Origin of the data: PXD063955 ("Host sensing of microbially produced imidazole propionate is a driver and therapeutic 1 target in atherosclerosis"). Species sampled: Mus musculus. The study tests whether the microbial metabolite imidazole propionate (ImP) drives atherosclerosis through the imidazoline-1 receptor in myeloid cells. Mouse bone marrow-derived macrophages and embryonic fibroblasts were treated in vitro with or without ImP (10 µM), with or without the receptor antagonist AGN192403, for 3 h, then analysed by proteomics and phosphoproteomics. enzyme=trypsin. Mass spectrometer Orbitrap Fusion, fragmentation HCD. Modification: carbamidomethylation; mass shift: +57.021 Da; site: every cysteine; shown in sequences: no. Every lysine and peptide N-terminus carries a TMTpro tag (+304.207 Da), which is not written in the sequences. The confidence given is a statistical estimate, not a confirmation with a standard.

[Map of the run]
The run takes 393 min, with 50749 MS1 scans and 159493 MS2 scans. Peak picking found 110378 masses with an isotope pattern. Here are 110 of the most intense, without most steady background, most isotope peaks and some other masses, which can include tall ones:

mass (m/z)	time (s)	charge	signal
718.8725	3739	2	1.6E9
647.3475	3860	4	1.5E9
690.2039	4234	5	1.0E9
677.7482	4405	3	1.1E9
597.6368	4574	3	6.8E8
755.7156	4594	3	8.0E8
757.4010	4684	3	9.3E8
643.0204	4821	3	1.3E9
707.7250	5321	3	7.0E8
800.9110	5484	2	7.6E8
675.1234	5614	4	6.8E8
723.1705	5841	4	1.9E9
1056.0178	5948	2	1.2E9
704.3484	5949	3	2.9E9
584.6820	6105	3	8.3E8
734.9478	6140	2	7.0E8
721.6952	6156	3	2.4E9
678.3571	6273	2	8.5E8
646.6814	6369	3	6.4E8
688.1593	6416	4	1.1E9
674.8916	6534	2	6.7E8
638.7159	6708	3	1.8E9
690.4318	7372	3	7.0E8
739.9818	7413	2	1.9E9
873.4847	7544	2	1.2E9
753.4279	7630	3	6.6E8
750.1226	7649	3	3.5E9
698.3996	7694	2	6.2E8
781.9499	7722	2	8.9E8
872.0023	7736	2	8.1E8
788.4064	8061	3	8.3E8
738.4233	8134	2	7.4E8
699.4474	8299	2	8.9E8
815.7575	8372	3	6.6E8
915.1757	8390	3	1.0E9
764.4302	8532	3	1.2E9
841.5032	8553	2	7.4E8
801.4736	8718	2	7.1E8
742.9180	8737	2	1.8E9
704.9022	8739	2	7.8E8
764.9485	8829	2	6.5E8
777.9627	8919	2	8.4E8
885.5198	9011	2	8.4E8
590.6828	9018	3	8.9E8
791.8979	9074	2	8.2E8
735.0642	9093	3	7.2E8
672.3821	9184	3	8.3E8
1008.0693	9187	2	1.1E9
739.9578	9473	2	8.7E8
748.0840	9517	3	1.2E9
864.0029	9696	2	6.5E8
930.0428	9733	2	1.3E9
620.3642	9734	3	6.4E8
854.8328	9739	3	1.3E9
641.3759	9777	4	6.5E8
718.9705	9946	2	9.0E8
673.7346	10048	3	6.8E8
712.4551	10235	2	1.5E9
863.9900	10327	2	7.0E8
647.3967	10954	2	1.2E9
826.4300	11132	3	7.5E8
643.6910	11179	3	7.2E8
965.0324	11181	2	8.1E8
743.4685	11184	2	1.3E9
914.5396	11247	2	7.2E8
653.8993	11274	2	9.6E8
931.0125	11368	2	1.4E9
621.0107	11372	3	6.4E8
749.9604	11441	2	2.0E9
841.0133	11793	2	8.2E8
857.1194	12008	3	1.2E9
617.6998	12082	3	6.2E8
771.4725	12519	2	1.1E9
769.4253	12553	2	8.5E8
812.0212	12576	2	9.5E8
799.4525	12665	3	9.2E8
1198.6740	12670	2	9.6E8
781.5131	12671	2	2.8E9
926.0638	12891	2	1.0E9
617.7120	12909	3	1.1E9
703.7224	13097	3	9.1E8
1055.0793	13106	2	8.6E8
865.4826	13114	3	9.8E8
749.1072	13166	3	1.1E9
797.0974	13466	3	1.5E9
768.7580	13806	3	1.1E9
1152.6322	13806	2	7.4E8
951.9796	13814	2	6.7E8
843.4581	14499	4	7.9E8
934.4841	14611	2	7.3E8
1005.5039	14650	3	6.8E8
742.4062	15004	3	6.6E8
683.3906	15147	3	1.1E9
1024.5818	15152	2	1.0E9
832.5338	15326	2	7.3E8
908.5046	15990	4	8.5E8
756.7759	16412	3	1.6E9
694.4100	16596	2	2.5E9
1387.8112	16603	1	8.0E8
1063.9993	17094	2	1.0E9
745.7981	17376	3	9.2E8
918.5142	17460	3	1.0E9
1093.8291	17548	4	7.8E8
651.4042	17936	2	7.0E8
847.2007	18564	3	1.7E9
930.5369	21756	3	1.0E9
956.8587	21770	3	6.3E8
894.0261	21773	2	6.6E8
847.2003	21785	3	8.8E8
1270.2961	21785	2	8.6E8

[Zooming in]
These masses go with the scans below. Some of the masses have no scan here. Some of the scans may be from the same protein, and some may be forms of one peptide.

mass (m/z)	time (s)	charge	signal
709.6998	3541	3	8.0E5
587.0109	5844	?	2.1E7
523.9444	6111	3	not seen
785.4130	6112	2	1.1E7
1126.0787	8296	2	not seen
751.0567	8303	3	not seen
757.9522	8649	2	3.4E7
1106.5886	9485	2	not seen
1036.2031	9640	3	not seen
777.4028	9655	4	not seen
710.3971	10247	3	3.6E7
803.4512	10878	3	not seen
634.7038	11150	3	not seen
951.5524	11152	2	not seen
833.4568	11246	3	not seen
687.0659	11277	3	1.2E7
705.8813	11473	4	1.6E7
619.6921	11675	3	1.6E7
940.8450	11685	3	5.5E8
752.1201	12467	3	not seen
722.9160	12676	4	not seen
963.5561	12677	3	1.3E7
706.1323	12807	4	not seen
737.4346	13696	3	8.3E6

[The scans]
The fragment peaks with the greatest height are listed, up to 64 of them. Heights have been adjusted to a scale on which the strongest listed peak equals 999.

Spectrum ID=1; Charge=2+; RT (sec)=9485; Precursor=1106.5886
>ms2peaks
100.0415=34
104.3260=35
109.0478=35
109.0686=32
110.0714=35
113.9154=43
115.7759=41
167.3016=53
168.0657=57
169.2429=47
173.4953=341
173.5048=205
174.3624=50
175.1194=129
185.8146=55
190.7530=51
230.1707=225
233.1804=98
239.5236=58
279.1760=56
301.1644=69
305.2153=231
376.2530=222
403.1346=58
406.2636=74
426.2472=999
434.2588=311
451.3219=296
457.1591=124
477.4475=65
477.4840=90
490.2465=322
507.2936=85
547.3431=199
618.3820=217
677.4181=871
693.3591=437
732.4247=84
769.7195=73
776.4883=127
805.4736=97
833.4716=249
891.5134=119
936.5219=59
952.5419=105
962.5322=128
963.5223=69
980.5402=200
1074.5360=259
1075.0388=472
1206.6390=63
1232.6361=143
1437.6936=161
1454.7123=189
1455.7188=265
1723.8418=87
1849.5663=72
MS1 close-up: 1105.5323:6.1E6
Interpreted peaks: 451.3219 is y1 +K, 677.4181 is y3 +PE, 776.4883 is y4 +V, 891.5134 is y5 +D, 1232.6361 is y8 +PED, 434.2588 is b1 +E, 547.3431 is b2 +L, 618.3820 is b3 +A, 732.4247 is b5 +GG, 833.4716 is b6 +T, 980.5402 is b7 +F, 1206.6390 is b9 +PE, 962.5322 is b7-H2O, 406.2636 is a1, 805.4736 is a6, 952.5419 is a7, 457.1591 is internal PEDD, 305.2153 is intact tag
Leading candidate: ELAGGTFPEDDVPEK
Match confidence: 0.99
Runners-up: none close
From: Ribosomal RNA processing protein 1 homolog A (Rrp1, P56183)

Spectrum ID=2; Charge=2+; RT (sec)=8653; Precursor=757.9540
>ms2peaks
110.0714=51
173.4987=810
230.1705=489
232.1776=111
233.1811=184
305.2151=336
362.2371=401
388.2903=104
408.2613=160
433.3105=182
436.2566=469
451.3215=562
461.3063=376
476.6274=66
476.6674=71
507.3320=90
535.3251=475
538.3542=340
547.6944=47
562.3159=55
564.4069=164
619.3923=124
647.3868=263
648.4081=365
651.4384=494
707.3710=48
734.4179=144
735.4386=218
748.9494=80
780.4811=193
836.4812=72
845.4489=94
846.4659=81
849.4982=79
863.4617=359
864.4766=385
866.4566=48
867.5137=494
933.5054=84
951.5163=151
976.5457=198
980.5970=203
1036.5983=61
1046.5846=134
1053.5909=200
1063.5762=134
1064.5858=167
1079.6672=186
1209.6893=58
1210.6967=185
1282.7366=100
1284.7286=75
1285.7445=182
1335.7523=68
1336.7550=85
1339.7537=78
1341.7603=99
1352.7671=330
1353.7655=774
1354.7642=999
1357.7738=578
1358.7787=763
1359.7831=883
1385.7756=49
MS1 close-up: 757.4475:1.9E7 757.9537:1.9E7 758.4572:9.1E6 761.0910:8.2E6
Interpreted peaks: 451.3215 is y1 +K, 564.4069 is y2 +L, 651.4384 is y3 +S, 780.4811 is y4 +E, 867.5137 is y5 +S, 980.5970 is y6 +L, 1079.6672 is y7 +V, 436.2566 is b1 +M, 535.3251 is b2 +V, 648.4081 is b3 +L, 735.4386 is b4 +S, 864.4766 is b5 +E, 951.5163 is b6 +S, 433.3105 is y1-H2O, 849.4982 is y5-H2O, 933.5054 is b6-H2O, 1046.5846 is b7-H2O, 408.2613 is a1, 507.3320 is a2, 748.9494 is prec-H2O++, 305.2151 is intact tag
Leading candidate: MVLSESLK
Match confidence: 0.90
Runners-up: none close
From: Ribosomal RNA processing protein 1 homolog A (Rrp1, P56183)
Probable co-eluting peptide: GVWSELSK/2 at m/z 757.45, with 461.3063 is b2, 538.3542 is y2, 647.3868 is b3, 734.4179 is b4, 863.4617 is b5, 976.5457 is b6, 1053.5909 is y6, 1063.5762 is b7

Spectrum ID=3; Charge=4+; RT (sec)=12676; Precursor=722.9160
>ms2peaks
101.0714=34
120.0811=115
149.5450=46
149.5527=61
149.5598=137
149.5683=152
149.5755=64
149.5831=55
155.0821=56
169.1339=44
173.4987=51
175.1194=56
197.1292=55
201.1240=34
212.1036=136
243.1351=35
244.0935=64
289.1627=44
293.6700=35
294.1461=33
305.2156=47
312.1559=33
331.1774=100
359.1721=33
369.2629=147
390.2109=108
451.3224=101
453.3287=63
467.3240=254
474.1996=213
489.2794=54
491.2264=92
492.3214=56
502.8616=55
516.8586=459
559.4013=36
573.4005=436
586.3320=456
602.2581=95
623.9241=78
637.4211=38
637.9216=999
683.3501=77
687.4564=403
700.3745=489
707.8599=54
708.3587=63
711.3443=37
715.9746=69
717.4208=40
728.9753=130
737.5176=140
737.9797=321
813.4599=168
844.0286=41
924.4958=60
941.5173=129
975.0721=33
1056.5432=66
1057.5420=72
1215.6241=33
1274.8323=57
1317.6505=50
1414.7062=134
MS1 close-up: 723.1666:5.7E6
Interpreted peaks: 175.1194 is y1 +R, 289.1627 is y2 +N, 390.2109 is y3 +T, 489.2794 is y4 +V, 586.3320 is y5 +P, 293.6700 is y5++, 700.3745 is y6 +N, 813.4599 is y7 +I, 941.5173 is y8 +Q, 1056.5432 is y9 +D, 1317.6505 is y12 +GGF, 1414.7062 is y13 +P, 707.8599 is y13++, 737.5176 is b1 +K, 369.2629 is b1++, 467.3240 is b3++ +PV, 516.8586 is b4++ +V, 573.4005 is b5++ +L, 1274.8323 is b6 +E, 637.9216 is b6++, 687.4564 is b7++ +V, 737.9797 is b8++ +T, 683.3501 is y6-NH3, 924.4958 is y8-NH3, 728.9753 is b8-H2O++, 155.0821 is internal PG, 169.1339 is internal PV-CO, 197.1292 is internal PV, 201.1240 is internal VT, 212.1036 is internal NP, 243.1351 is internal LE, 244.0935 is internal DQ, 359.1721 is internal PGGF, 474.1996 is internal PGGFD, 602.2581 is internal PGGFDQ, 101.0714 is immonium Q, 120.0811 is immonium F, 305.2156 is intact tag, 708.3587 is y13++ isotope, 1057.5420 is y9 isotope
Leading candidate: KPVVLEVTPGGFDQINPVTNR
Match confidence: 0.99
Runners-up: none close
From: DnaJ heat shock protein family (Hsp40) member C13 (Dnajc13, D4AFX7)

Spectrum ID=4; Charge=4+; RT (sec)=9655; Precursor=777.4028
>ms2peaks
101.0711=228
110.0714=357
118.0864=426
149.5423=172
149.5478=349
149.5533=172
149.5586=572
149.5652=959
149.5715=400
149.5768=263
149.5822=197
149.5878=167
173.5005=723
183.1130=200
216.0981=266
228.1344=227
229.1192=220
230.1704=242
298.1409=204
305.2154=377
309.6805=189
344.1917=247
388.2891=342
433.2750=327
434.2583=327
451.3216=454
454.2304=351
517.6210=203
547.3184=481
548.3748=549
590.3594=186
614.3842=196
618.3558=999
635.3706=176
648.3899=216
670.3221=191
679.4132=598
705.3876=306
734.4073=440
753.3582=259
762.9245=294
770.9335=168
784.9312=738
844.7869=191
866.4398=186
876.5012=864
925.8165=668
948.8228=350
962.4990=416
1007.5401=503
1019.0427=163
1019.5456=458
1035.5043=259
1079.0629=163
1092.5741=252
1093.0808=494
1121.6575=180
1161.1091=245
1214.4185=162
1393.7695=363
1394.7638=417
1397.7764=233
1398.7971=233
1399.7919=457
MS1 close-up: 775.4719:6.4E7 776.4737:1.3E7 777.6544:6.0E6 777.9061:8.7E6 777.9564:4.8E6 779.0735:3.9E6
Interpreted peaks: 118.0864 is y1 +V, 433.2750 is b1 +Q, 547.3184 is b3 +GG, 618.3558 is b4 +A, 705.3876 is b5 +S, 1035.5043 is b8 +QSD, 734.4073 is b9++ +K, 784.9312 is b10++ +T, 962.4990 is b13++ +PEE, 1019.0427 is b14++ +L, 1092.5741 is b15++ +F, 1161.1091 is b16++ +H, 228.1344 is y2-H2O, 229.1192 is y2-NH3, 590.3594 is a4, 216.0981 is internal GAS, 454.2304 is internal PLGAD, 635.3706 is internal SDK, 753.3582 is internal PEELFH, 101.0711 is immonium Q, 110.0714 is immonium H, 305.2154 is intact tag, 1093.0808 is b15++ isotope
Leading candidate: QGGASQSDKTPEELFHPLGADSQV
Match confidence: 0.99
Runners-up: none close
From: Solute carrier family 2, facilitated glucose transporter member 1 (Slc2a1, P17809)
Probable co-eluting peptide: ELTLDMPK/2 at m/z 777.96, with 451.3216 is y1, 548.3748 is y2, 648.3899 is b3, 679.4132 is y3, 876.5012 is b5, 1007.5401 is b6, 1121.6575 is y7

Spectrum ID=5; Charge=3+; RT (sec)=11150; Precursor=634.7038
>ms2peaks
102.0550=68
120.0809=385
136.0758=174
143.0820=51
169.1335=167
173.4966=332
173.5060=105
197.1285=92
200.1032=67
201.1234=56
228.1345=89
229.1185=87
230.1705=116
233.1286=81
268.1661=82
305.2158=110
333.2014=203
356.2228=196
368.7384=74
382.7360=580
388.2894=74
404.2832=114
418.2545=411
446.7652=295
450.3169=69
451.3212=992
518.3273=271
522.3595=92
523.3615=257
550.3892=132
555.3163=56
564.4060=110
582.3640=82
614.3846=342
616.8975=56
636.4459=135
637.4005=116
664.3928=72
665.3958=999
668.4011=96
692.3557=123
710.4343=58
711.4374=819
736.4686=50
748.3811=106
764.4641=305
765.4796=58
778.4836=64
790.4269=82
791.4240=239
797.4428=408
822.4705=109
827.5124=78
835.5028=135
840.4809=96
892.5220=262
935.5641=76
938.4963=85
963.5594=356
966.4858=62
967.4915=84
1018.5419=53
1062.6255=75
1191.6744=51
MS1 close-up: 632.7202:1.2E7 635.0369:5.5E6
Interpreted peaks: 451.3212 is y1 +K, 614.3846 is y2 +Y, 711.4374 is y3 +P, 356.2228 is y3++, 840.4809 is y4 +E, 404.2832 is b1 +V, 518.3273 is b2 +N, 665.3958 is b3 +F, 764.4641 is b4 +V, 835.5028 is b5 +A, 892.5220 is b6 +G, 963.5594 is b7 +A, 1062.6255 is b8 +V, 1191.6744 is b9 +E, 822.4705 is y4-H2O, 637.4005 is a3, 736.4686 is a4, 935.5641 is a7, 200.1032 is internal AGA, 201.1234 is internal VE-CO, 228.1345 is internal VAG, 229.1185 is internal VE, 102.0550 is immonium E, 120.0809 is immonium F, 136.0758 is immonium Y, 305.2158 is intact tag
Leading candidate: VNFVAGAVEPYK
Match confidence: 0.99
Runners-up: none close
From: V-type proton ATPase subunit a (Tcirg1, Q91W06)

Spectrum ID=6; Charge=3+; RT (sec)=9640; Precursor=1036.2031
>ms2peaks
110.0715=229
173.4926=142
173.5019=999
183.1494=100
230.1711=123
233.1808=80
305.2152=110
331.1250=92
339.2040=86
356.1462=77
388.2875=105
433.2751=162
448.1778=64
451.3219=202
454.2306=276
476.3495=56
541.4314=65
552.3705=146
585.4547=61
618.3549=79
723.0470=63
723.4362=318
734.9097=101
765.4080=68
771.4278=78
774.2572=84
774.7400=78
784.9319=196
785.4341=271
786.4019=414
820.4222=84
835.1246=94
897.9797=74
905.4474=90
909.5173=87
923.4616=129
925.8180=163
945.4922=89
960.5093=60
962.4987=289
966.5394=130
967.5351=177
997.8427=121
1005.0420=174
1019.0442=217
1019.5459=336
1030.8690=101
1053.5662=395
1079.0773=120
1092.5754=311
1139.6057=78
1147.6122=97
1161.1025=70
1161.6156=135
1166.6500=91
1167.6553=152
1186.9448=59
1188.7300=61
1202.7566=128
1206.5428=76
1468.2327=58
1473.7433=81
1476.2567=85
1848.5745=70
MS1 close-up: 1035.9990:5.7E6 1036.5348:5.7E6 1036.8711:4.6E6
Same neutral mass as scan 4, at another charge and at about the same time. Recurring here: scan 4's b1, b4, b10++, b13++, b14++, b15++ and b16++.
Interpreted peaks: 786.4019 is y8, 923.4616 is y9 +H, 433.2751 is b1 +Q, 618.3549 is b4 +GGA, 784.9319 is b10++, 897.9797 is b12++ +PE, 962.4987 is b13++ +E, 1019.0442 is b14++ +L, 1092.5754 is b15++ +F, 1161.1025 is b16++ +H, 905.4474 is y9-H2O, 331.1250 is internal QSD, 339.2040 is internal PLGA, 356.1462 is internal PEE, 454.2306 is internal PLGAD, 110.0715 is immonium H, 305.2152 is intact tag, 785.4341 is b10++ isotope, 1019.5459 is b14++ isotope
Leading candidate: QGGASQSDKTPEELFHPLGADSQV
Match confidence: 0.90
Runners-up: none close
From: Solute carrier family 2, facilitated glucose transporter member 1 (Slc2a1, P17809)

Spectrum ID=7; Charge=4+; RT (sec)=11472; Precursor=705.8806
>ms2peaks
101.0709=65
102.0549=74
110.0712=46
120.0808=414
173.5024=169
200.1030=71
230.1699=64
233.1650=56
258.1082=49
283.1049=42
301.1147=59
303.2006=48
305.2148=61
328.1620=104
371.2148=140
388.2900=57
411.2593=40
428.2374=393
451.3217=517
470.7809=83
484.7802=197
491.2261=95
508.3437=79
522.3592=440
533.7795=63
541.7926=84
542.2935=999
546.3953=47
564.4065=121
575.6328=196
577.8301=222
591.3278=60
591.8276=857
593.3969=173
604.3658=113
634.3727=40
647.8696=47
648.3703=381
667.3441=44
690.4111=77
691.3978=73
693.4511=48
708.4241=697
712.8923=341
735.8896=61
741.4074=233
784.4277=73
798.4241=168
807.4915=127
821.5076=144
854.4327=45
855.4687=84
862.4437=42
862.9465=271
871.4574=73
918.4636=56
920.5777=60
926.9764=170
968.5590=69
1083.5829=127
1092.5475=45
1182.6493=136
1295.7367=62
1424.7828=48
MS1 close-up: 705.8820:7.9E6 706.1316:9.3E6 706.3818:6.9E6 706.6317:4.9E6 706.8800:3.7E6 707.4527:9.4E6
Interpreted peaks: 451.3217 is y1 +K, 522.3592 is y2 +A, 593.3969 is y3 +A, 604.3658 is b3 +LGE, 371.2148 is b4++ +H, 855.4687 is b5 +N, 428.2374 is b5++, 968.5590 is b6 +I, 484.7802 is b6++, 1083.5829 is b7 +D, 542.2935 is b7++, 1182.6493 is b8 +V, 591.8276 is b8++, 1295.7367 is b9 +L, 648.3703 is b9++, 1424.7828 is b10 +E, 712.8923 is b10++, 798.4241 is b12++ +GN, 862.9465 is b13++ +E, 926.9764 is b14++ +Q, 690.4111 is y4-NH3, 533.7795 is b7-NH3++, 854.4327 is b13-NH3++, 918.4636 is b14-NH3++, 258.1082 is internal EQ, 283.1049 is internal EGN-H2O, 301.1147 is internal EGN, 101.0709 is immonium Q, 102.0549 is immonium E, 110.0712 is immonium H, 120.0808 is immonium F, 305.2148 is intact tag
Leading candidate: LGEHNIDVLEGNEQFINAAK as its M+1 isotope
Match confidence: 0.90
Runners-up: none close
From: Trypsin (P00761, Sus scrofa), a common contaminant

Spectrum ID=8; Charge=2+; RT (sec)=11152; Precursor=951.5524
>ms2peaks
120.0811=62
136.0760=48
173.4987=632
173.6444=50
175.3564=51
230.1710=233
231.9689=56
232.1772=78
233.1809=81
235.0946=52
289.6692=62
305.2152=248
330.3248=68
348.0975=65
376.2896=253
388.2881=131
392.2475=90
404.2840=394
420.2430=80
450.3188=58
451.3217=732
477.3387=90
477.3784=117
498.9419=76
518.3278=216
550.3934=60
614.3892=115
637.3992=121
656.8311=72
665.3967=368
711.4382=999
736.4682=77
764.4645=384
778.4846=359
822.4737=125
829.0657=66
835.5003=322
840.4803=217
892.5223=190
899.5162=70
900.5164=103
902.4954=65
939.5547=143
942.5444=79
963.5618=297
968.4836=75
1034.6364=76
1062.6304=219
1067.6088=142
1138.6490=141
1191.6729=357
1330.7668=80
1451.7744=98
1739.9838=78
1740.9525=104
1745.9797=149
Same neutral mass as scan 5, at another charge and at about the same time. Recurring here: that scan's b6, b7, b8, b9, y1, y2, y3 and y4.
Interpreted peaks: 451.3217 is y1 +K, 614.3892 is y2 +Y, 711.4382 is y3 +P, 840.4803 is y4 +E, 939.5547 is y5 +V, 1067.6088 is y7 +GA, 1138.6490 is y8 +A, 404.2840 is b1 +V, 518.3278 is b2 +N, 665.3967 is b3 +F, 764.4645 is b4 +V, 835.5003 is b5 +A, 892.5223 is b6 +G, 963.5618 is b7 +A, 1062.6304 is b8 +V, 1191.6729 is b9 +E, 822.4737 is y4-H2O, 376.2896 is a1, 637.3992 is a3, 736.4682 is a4, 1034.6364 is a8, 942.5444 is prec-H2O++, 120.0811 is immonium F, 136.0760 is immonium Y, 305.2152 is intact tag
Leading candidate: VNFVAGAVEPYK
Match confidence: 0.99
Runners-up: none close
From: V-type proton ATPase subunit a (Tcirg1, Q91W06)

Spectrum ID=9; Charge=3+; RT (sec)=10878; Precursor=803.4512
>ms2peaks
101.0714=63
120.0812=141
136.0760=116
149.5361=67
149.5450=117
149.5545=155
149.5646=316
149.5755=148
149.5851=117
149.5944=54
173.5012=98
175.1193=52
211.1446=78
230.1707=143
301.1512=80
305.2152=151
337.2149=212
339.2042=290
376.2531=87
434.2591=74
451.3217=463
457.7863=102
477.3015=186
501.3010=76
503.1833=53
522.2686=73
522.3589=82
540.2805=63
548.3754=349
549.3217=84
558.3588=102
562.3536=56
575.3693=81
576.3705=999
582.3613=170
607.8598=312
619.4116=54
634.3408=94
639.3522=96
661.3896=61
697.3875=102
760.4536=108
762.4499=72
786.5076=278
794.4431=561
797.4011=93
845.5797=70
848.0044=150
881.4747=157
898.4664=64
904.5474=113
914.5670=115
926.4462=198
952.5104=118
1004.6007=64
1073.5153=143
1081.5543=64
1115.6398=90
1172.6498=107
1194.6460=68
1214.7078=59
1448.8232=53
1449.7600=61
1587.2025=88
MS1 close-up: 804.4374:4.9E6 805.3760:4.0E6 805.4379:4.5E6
Interpreted peaks: 451.3217 is y1 +K, 582.3613 is y2 +M, 697.3875 is y3 +D, 794.4431 is y4 +P, 881.4747 is y5 +S, 952.5104 is y6 +A, 1081.5543 is y7 +E, 1194.6460 is y8 +I, 376.2531 is b1 +A, 477.3015 is b2 +T, 576.3705 is b3 +V, 786.5076 is b5 +PL, 914.5670 is b6 +Q, 1115.6398 is b8 +SN, 1214.7078 is b9 +V, 558.3588 is b3-H2O, 548.3754 is a3, 211.1446 is internal PL, 301.1512 is internal SNV, 339.2042 is internal PLQ, 540.2805 is internal PLQSN, 639.3522 is internal PLQSNV, 101.0714 is immonium Q, 305.2152 is intact tag
Leading candidate: ATVPLQSNVIEASPDMK
Match confidence: 0.99
Runners-up: none close
From: DnaJ heat shock protein family (Hsp40) member C13 (Dnajc13, D4AFX7)

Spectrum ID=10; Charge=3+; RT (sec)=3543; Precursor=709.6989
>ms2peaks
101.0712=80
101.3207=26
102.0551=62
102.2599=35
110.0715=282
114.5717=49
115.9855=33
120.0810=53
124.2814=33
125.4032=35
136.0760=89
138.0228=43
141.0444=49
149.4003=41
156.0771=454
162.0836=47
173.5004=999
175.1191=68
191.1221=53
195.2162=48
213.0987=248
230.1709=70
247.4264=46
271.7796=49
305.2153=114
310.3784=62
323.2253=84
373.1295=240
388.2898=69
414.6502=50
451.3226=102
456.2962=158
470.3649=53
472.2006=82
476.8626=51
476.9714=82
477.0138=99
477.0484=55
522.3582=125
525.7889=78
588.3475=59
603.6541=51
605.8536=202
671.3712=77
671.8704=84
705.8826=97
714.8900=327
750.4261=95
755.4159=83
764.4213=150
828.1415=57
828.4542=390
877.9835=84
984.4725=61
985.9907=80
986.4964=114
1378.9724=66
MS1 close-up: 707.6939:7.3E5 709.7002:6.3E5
Interpreted peaks: 156.0771 is y1 +H, 213.0987 is y2 +G, 373.1295 is y3 +C, 472.2006 is y4 +V, 456.2962 is b3++ +SSK, 605.8536 is b6++ +PSD, 671.3712 is b7++ +M, 714.8900 is b8++ +S, 764.4213 is b9++ +V, 828.4542 is b10++ +Q, 877.9835 is b11++ +V, 986.4964 is b13++ +CG, 705.8826 is b8-H2O++, 755.4159 is b9-H2O++, 101.0712 is immonium Q, 110.0715 is immonium H, 305.2153 is intact tag, 671.8704 is b7++ isotope
Leading candidate: SSKPSDMSVQVCGH
Match confidence: 0.99
Runners-up: none close
From: DnaJ heat shock protein family (Hsp40) member C13 (Dnajc13, D4AFX7)

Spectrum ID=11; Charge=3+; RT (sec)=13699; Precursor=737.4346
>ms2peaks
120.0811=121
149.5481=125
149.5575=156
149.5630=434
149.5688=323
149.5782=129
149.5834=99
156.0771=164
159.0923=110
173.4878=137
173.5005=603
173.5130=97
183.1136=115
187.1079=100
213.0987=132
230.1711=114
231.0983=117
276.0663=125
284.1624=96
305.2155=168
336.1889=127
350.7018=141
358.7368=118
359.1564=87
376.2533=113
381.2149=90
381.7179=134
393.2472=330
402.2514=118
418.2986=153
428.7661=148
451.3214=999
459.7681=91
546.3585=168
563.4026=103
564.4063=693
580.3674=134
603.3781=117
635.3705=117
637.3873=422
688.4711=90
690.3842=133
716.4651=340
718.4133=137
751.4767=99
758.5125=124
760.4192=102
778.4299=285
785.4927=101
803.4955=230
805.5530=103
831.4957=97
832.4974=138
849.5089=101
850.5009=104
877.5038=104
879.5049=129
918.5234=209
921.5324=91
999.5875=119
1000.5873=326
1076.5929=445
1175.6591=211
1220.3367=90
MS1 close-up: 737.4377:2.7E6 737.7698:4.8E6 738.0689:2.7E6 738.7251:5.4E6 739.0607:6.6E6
Interpreted peaks: 451.3214 is y1 +K, 564.4063 is y2 +I, 805.5530 is y4 +QI, 418.2986 is b1 +L, 546.3585 is b2 +Q, 603.3781 is b3 +G, 716.4651 is b4 +L, 803.4955 is b5 +S, 1076.5929 is b8 +ASD, 1175.6591 is b9 +V, 785.4927 is b5-H2O, 688.4711 is a4, 359.1564 is internal TEQ, 305.2155 is intact tag
Leading candidate: LQGLSASDVTEQIIK
Match confidence: 0.99
Runners-up: none close
From: Methyl-CpG-binding domain protein 2 (Mbd2, Q9Z2E1)

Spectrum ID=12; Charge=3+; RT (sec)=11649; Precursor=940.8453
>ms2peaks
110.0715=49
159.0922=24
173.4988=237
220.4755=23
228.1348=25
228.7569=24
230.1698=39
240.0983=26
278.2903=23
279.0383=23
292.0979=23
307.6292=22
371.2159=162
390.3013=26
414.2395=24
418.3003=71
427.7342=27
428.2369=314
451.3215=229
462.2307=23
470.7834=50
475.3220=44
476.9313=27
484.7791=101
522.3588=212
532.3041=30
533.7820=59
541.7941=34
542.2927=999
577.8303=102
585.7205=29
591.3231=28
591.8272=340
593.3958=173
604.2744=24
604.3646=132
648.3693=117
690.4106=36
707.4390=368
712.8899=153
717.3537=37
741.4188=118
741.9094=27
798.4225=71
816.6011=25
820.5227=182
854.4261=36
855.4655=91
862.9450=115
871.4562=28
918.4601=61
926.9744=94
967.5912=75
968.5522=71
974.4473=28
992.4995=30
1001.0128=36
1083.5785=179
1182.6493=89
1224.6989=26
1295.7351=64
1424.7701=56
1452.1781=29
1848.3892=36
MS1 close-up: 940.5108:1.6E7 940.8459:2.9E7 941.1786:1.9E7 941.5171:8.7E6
Interpreted peaks: 451.3215 is y1 +K, 522.3588 is y2 +A, 593.3958 is y3 +A, 707.4390 is y4 +N, 820.5227 is y5 +I, 967.5912 is y6 +F, 1224.6989 is y8 +EQ, 418.3003 is b1 +L, 475.3220 is b2 +G, 604.3646 is b3 +E, 741.4188 is b4 +H, 371.2159 is b4++, 855.4655 is b5 +N, 428.2369 is b5++, 968.5522 is b6 +I, 484.7791 is b6++, 1083.5785 is b7 +D, 542.2927 is b7++, 1182.6493 is b8 +V, 591.8272 is b8++, 1295.7351 is b9 +L, 648.3693 is b9++, 1424.7701 is b10 +E, 712.8899 is b10++, 798.4225 is b12++ +GN, 862.9450 is b13++ +E, 926.9744 is b14++ +Q, 690.4106 is y4-NH3, 533.7820 is b7-NH3++, 854.4261 is b13-NH3++, 918.4601 is b14-NH3++, 390.3013 is a1, 228.1348 is internal NI, 110.0715 is immonium H
Leading candidate: LGEHNIDVLEGNEQFINAAK as its M+1 isotope
Match confidence: 0.90
Runners-up: none close
From: Trypsin (P00761, Sus scrofa), a common contaminant

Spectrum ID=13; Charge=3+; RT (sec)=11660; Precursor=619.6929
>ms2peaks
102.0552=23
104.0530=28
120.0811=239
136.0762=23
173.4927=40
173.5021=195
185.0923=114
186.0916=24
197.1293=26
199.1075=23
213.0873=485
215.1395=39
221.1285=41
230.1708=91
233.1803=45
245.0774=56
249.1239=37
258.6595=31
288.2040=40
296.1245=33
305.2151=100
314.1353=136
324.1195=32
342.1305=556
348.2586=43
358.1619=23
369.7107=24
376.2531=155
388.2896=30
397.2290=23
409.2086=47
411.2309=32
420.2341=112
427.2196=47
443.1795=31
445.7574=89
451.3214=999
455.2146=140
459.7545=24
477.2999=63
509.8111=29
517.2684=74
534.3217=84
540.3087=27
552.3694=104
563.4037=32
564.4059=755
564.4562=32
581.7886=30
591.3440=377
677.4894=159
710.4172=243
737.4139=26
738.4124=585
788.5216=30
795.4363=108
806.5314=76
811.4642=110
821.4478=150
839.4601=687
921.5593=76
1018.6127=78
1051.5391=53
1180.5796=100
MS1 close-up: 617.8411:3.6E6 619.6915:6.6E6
Interpreted peaks: 451.3214 is y1 +K, 564.4059 is y2 +L, 677.4894 is y3 +L, 806.5314 is y4 +E, 921.5593 is y5 +D, 1018.6127 is y6 +P, 509.8111 is y6++, 376.2531 is b1 +A, 477.2999 is b2 +T, 534.3217 is b3 +G, 591.3440 is b4 +G, 738.4124 is b5 +F, 839.4601 is b6 +T, 1051.5391 is b8 +PD, 1180.5796 is b9 +E, 788.5216 is y4-H2O, 821.4478 is b6-H2O, 348.2586 is a1, 710.4172 is a5, 811.4642 is a6, 185.0923 is internal PD-CO, 199.1075 is internal TP, 213.0873 is internal PD, 221.1285 is internal FT-CO, 245.0774 is internal DE, 249.1239 is internal FT, 296.1245 is internal TPD-H2O, 314.1353 is internal TPD, 324.1195 is internal PDE-H2O, 342.1305 is internal PDE, 358.1619 is internal DEL, 443.1795 is internal TPDE, 455.2146 is internal PDEL, 102.0552 is immonium E, 120.0811 is immonium F, 305.2151 is intact tag
Leading candidate: ATGGFTPDELLK
Match confidence: 0.99
Runners-up: none close
From: Ribosomal RNA processing protein 1 homolog A (Rrp1, P56183)

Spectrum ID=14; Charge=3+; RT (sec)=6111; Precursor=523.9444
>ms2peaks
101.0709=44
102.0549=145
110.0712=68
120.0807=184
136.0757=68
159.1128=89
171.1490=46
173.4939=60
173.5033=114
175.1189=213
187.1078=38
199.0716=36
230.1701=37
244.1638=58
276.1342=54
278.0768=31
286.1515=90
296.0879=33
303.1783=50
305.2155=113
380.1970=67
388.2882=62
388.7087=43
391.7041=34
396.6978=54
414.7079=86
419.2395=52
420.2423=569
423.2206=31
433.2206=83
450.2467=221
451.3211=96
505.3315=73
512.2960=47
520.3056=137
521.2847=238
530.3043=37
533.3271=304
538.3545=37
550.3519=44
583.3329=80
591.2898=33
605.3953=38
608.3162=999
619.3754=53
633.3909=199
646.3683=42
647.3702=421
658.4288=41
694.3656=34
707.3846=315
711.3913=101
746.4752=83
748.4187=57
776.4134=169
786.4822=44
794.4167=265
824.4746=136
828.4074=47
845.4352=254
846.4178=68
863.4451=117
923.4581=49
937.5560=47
Interpreted peaks: 175.1189 is y1 +R, 303.1783 is y2 +Q, 450.2467 is y3 +F, 521.2847 is y4 +A, 608.3162 is y5 +S, 707.3846 is y6 +V, 794.4167 is y7 +S, 923.4581 is y8 +E, 420.2423 is b1 +D, 533.3271 is b2 +L, 647.3702 is b3 +N, 776.4134 is b4 +E, 863.4451 is b5 +S, 286.1515 is y2-NH3, 433.2206 is y3-NH3, 591.2898 is y5-NH3, 388.7087 is y7-H2O++, 845.4352 is b5-H2O, 846.4178 is b5-NH3, 505.3315 is a2, 619.3754 is a3, 748.4187 is a4, 159.1128 is internal SV-CO, 187.1078 is internal SV, 276.1342 is internal FQ, 101.0709 is immonium Q, 102.0549 is immonium E, 120.0807 is immonium F, 305.2155 is intact tag
Leading candidate: DLNESVSAFQR
Match confidence: 0.99
Runners-up: none close
From: V-type proton ATPase subunit a (Tcirg1, Q91W06)

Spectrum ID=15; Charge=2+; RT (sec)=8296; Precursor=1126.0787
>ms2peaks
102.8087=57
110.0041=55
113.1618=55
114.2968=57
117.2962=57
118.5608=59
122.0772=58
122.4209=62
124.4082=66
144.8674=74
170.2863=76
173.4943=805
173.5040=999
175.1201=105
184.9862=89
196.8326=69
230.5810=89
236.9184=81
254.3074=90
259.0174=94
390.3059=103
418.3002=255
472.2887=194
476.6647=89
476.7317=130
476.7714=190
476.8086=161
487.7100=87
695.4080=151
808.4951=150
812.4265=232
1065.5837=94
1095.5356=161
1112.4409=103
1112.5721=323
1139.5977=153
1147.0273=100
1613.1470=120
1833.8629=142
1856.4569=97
Interpreted peaks: 175.1201 is y1 +R, 472.2887 is y4 +PTV, 812.4265 is y7 +PEN, 1112.5721 is y10 +QAT, 1833.8629 is y17, 418.3002 is b1 +L, 695.4080 is b4 +GGY, 808.4951 is b5 +L, 1139.5977 is b8 +SED, 1095.5356 is y10-NH3, 390.3059 is a1
Leading candidate: LGGYLSEDQATPENPTVR
Match confidence: 0.90
Runners-up: none close
From: DnaJ heat shock protein family (Hsp40) member C13 (Dnajc13, D4AFX7)

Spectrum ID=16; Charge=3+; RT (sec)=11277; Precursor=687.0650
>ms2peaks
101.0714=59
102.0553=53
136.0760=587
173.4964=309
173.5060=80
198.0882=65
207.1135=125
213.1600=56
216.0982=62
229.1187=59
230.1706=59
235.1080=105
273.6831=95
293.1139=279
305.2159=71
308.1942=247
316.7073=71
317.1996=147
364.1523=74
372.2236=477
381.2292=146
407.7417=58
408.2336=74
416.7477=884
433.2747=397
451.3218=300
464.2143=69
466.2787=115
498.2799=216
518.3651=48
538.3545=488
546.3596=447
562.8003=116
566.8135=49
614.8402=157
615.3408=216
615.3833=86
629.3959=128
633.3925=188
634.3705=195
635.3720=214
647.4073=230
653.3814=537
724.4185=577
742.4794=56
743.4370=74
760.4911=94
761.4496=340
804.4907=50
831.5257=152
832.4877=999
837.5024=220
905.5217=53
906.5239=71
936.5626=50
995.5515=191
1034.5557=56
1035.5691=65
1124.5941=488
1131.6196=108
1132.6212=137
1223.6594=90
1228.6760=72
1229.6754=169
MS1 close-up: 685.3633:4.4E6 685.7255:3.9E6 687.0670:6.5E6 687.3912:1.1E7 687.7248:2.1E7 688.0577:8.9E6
Interpreted peaks: 466.2787 is y4, 634.3705 is y6 +PA, 905.5217 is y9 +GTL, 1131.6196 is y11 +PE, 1228.6760 is y12 +P, 614.8402 is y12++, 433.2747 is b2 +AG, 546.3596 is b3 +L, 647.4073 is b4 +T, 760.4911 is b5 +L, 831.5257 is b6 +A, 629.3959 is b4-H2O, 742.4794 is b5-H2O, 518.3651 is a3, 102.0553 is immonium E, 305.2159 is intact tag, 615.3408 is y12++ isotope, 1132.6212 is y11 isotope
Leading candidate: AGLTLAPPEGTLPAPPPR
Match confidence: 0.99
Runners-up: none close
From: V-type proton ATPase subunit a (Tcirg1, Q91W06)
Probable co-eluting peptide: QISQAYEVLADSK/3 at m/z 687.39, with 451.3218 is y1, 538.3545 is y2, 633.3925 is b3, 653.3814 is y3, 724.4185 is y4, 761.4496 is b4, 832.4877 is b5, 837.5024 is y5, 995.5515 is b6, 1124.5941 is b7, 1223.6594 is b8

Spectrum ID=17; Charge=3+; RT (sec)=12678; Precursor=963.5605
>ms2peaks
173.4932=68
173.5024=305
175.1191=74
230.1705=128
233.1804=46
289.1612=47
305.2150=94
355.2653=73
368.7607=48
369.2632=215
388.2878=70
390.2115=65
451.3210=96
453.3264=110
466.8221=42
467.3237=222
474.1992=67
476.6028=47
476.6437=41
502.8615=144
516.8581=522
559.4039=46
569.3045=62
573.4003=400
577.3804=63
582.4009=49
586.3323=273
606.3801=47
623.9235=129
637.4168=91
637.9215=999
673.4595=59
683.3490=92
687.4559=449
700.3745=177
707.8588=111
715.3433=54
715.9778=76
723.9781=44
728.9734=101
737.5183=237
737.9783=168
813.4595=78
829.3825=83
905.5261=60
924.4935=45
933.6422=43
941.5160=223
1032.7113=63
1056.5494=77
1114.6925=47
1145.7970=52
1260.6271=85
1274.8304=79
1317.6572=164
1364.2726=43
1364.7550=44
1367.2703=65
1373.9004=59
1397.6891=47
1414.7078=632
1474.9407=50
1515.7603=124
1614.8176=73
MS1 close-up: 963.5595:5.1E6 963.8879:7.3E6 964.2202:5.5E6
Same neutral mass as scan 3, in a different charge state and at about the same time. Shared peaks include scan 3's y5, y6, y7, y8, y9, y12, y13 and y13++.
Interpreted peaks: 175.1191 is y1 +R, 289.1612 is y2 +N, 390.2115 is y3 +T, 586.3323 is y5 +PV, 700.3745 is y6 +N, 813.4595 is y7 +I, 941.5160 is y8 +Q, 1056.5494 is y9 +D, 1260.6271 is y11 +GF, 1317.6572 is y12 +G, 1414.7078 is y13 +P, 707.8588 is y13++, 1515.7603 is y14 +T, 1614.8176 is y15 +V, 737.5183 is b1 +K, 369.2632 is b1++, 933.6422 is b3 +PV, 467.3237 is b3++, 1032.7113 is b4 +V, 516.8581 is b4++, 1145.7970 is b5 +L, 573.4003 is b5++, 1274.8304 is b6 +E, 637.9215 is b6++, 1373.9004 is b7 +V, 687.4559 is b7++, 1474.9407 is b8 +T, 737.9783 is b8++, 569.3045 is y5-NH3, 683.3490 is y6-NH3, 924.4935 is y8-NH3, 1397.6891 is y13-NH3, 728.9734 is b8-H2O++, 474.1992 is internal PGGFD, 305.2150 is intact tag
Leading candidate: KPVVLEVTPGGFDQINPVTNR
Match confidence: 0.90
Runners-up: none close
From: DnaJ heat shock protein family (Hsp40) member C13 (Dnajc13, D4AFX7)

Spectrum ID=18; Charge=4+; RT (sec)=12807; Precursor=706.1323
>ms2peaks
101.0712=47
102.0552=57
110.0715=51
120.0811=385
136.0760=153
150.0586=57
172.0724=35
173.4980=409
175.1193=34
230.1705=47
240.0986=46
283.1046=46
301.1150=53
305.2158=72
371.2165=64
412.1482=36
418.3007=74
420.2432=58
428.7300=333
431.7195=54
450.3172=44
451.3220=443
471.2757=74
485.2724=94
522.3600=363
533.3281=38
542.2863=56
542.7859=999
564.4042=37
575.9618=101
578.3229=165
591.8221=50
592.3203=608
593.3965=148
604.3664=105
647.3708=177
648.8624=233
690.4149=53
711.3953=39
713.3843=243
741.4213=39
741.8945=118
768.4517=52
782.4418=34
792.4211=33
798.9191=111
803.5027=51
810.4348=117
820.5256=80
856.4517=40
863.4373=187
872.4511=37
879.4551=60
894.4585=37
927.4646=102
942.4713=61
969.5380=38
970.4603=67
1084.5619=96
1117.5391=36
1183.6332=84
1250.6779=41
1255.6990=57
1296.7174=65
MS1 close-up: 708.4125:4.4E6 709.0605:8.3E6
Interpreted peaks: 451.3220 is y1 +K, 522.3600 is y2 +A, 418.3007 is b1 +L, 604.3664 is b3 +GE, 741.4213 is b4 +H, 371.2165 is b4++, 856.4517 is b5 +N[Deamidated], 428.7300 is b5++, 969.5380 is b6 +I, 485.2724 is b6++, 283.1046 is internal EGN-H2O, 301.1150 is internal EGN, 101.0712 is immonium Q, 102.0552 is immonium E, 110.0715 is immonium H, 120.0811 is immonium F, 305.2158 is intact tag
Leading candidate: LGEHN[Deamidated]INVLEGNEQFVNSAK
Match confidence: 0.90
Runners-up: none close
From: Trypsin-4 (Try4, Q9R0T7) (or a close relative)

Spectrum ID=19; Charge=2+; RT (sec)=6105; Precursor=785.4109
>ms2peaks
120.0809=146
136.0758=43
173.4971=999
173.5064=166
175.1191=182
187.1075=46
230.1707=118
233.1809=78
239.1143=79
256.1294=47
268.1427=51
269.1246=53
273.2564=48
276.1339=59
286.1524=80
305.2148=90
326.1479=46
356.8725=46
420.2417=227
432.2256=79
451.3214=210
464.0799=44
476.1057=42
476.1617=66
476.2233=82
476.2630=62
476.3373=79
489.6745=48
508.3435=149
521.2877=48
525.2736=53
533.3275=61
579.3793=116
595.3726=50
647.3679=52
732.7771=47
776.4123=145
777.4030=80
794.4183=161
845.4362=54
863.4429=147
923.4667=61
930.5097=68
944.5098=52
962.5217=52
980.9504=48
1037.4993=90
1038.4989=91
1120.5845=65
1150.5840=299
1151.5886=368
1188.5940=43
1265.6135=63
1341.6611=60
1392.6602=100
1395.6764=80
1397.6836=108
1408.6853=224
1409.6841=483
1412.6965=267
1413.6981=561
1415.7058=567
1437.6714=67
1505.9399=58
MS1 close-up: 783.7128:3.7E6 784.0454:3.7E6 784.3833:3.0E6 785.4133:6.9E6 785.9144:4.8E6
Same neutral mass as scan 14, at another charge and at about the same time. The peaks in common include that scan's b2, b3, b4, b5, y1, y4, y7 and y8.
Interpreted peaks: 175.1191 is y1 +R, 521.2877 is y4 +AFQ, 794.4183 is y7 +SVS, 923.4667 is y8 +E, 1037.4993 is y9 +N, 1150.5840 is y10 +L, 420.2417 is b1 +D, 533.3275 is b2 +L, 647.3679 is b3 +N, 776.4123 is b4 +E, 863.4429 is b5 +S, 962.5217 is b6 +V, 1120.5845 is b8 +SA, 286.1524 is y2-NH3, 845.4362 is b5-H2O, 944.5098 is b6-H2O, 120.0809 is immonium F, 305.2148 is intact tag, 1038.4989 is y9 isotope, 1151.5886 is y10 isotope
Leading candidate: DLNESVSAFQR
Match confidence: 0.99
Runners-up: none close
From: V-type proton ATPase subunit a (Tcirg1, Q91W06)

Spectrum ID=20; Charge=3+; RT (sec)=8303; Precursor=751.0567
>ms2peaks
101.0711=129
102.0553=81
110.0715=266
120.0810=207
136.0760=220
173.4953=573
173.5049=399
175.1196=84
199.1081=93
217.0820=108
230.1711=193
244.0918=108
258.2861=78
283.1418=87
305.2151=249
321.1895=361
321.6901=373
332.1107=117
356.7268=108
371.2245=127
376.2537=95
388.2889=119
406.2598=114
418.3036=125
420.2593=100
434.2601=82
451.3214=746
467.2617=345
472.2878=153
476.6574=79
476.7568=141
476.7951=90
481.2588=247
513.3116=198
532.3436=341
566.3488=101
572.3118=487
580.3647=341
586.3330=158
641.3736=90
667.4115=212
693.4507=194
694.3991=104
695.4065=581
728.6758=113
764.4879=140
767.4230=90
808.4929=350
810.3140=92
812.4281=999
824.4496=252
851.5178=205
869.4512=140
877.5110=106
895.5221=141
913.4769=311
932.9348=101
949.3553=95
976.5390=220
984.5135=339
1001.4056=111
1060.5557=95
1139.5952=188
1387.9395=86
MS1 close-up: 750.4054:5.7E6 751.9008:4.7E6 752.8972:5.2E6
The same neutral mass as scan 15, in a different charge state and at about the same time. The peaks in common include scan 15's b1, b4, b5, b8, y1, y4 and y7.
Interpreted peaks: 175.1196 is y1 +R, 472.2878 is y4 +PTV, 586.3330 is y5 +N, 812.4281 is y7 +PE, 913.4769 is y8 +T, 984.5135 is y9 +A, 418.3036 is b1 +L, 532.3436 is b3 +GG, 695.4065 is b4 +Y, 808.4929 is b5 +L, 895.5221 is b6 +S, 1139.5952 is b8 +ED, 877.5110 is b6-H2O, 667.4115 is a4, 332.1107 is internal SED, 101.0711 is immonium Q, 102.0553 is immonium E, 136.0760 is immonium Y, 305.2151 is intact tag
Leading candidate: LGGYLSEDQATPENPTVR
Match confidence: 0.99
Runners-up: none close
From: DnaJ heat shock protein family (Hsp40) member C13 (Dnajc13, D4AFX7)

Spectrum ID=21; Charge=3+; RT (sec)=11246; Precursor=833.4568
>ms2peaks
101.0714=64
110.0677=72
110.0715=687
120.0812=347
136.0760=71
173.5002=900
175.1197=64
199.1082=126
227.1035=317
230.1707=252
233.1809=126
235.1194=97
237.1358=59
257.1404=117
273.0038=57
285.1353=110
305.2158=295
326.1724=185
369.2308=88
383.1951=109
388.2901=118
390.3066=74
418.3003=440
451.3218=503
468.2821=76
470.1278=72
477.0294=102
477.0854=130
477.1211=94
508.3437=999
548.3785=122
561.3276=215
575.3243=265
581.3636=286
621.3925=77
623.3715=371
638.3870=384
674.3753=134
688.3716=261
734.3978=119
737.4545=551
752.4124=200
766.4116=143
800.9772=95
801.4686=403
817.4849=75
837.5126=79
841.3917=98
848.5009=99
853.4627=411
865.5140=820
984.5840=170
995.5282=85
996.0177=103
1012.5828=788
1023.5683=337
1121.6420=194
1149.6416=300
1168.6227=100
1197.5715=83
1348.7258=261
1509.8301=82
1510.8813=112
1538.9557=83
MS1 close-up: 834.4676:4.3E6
Interpreted peaks: 451.3218 is y1 +K, 508.3437 is y2 +G, 1348.7258 is y9, 468.2821 is b1 +Y, 581.3636 is b2 +L, 638.3870 is b3 +G, 996.0177 is b15++, 120.0812 is immonium F, 136.0760 is immonium Y, 305.2158 is intact tag
Leading candidate: YLGNAVDLSSFDFRTGK
Match confidence: 0.90
Runners-up: none close
From: Methyl-CpG-binding domain protein 2 (Mbd2, Q9Z2E1)

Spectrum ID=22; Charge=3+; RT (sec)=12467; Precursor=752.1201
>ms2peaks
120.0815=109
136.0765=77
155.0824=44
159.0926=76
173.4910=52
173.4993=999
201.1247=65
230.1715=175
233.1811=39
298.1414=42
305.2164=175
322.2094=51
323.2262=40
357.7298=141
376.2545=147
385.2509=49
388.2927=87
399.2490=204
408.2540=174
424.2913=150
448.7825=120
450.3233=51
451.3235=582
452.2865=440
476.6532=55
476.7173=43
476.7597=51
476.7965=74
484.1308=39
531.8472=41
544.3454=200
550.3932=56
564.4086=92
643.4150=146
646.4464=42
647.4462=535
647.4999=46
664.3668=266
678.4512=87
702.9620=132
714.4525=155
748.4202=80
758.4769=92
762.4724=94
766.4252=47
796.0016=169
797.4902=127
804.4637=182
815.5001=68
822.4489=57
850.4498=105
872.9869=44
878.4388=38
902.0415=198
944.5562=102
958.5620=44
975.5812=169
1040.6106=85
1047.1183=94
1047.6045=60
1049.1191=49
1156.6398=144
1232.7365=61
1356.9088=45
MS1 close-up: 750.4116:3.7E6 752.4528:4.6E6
Interpreted peaks: 451.3235 is y1 +K, 550.3932 is y2 +V, 647.4462 is y3 +P, 762.4724 is y4 +D, 702.9620 is y7++ +PIK, 796.0016 is y8++ +W, 902.0415 is y10++ +PD, 452.2865 is b1 +F, 664.3668 is b3 +PD, 850.4498 is b4 +W, 804.4637 is b8++, 424.2913 is a1, 822.4489 is a4, 758.4769 is internal PIKD, 120.0815 is immonium F, 159.0926 is immonium W, 305.2164 is intact tag
Leading candidate: FPDWPIKDPVK
Match confidence: 0.99
Runners-up: none close
From: DnaJ heat shock protein family (Hsp40) member C13 (Dnajc13, D4AFX7)

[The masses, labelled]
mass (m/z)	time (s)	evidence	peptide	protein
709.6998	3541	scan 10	SSKPSDMSVQVCGH	Dnajc13
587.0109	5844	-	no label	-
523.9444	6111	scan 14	DLNESVSAFQR	Tcirg1
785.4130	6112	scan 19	DLNESVSAFQR	Tcirg1
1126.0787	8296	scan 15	LGGYLSEDQATPENPTVR	Dnajc13
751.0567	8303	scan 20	LGGYLSEDQATPENPTVR	Dnajc13
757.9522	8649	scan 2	MVLSESLK	Rrp1
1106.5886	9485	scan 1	ELAGGTFPEDDVPEK	Rrp1
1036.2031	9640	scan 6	QGGASQSDKTPEELFHPLGADSQV	Slc2a1
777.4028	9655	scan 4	QGGASQSDKTPEELFHPLGADSQV	Slc2a1
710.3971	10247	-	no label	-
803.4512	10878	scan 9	ATVPLQSNVIEASPDMK	Dnajc13
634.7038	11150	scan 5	VNFVAGAVEPYK	Tcirg1
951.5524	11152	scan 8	VNFVAGAVEPYK	Tcirg1
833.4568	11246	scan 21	YLGNAVDLSSFDFRTGK	Mbd2
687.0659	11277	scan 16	AGLTLAPPEGTLPAPPPR	Tcirg1
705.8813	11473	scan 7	LGEHNIDVLEGNEQFINAAK as its M+1 isotope	Trypsin (P00761) of Sus scrofa, a contaminant
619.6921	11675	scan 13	ATGGFTPDELLK	Rrp1
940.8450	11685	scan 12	LGEHNIDVLEGNEQFINAAK as its M+1 isotope	Trypsin (P00761) of Sus scrofa, a contaminant
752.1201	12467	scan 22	FPDWPIKDPVK	Dnajc13
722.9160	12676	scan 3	KPVVLEVTPGGFDQINPVTNR	Dnajc13
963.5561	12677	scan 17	KPVVLEVTPGGFDQINPVTNR	Dnajc13
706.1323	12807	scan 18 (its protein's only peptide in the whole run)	LGEHN[Deamidated]INVLEGNEQFVNSAK	Try4 (or a close relative) (rests on one peptide)
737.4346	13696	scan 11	LQGLSASDVTEQIIK	Mbd2

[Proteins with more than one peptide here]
- Scans 1, 2 and 13: 3 peptides of Ribosomal RNA processing protein 1 homolog A (Rrp1, P56183). These scans cover residues 43-54, 124-131 and 389-403 of its 494 residues.
- Scans 3, 9, 10, 15, 17, 20 and 22: 5 peptides of DnaJ heat shock protein family (Hsp40) member C13 (Dnajc13, D4AFX7). These scans cover residues 126-146, 958-974, 1272-1282, 1468-1481 and 1594-1611 of its 2248 residues.
- Scans 5, 8, 14, 16 and 19: 3 peptides of V-type proton ATPase subunit a (Tcirg1, Q91W06). These scans cover residues 39-49, 75-92 and 168-179 of its 834 residues.
- Scans 11 and 21: 2 peptides of Methyl-CpG-binding domain protein 2 (Mbd2, Q9Z2E1). These scans cover residues 199-215 and 290-304 of its 414 residues.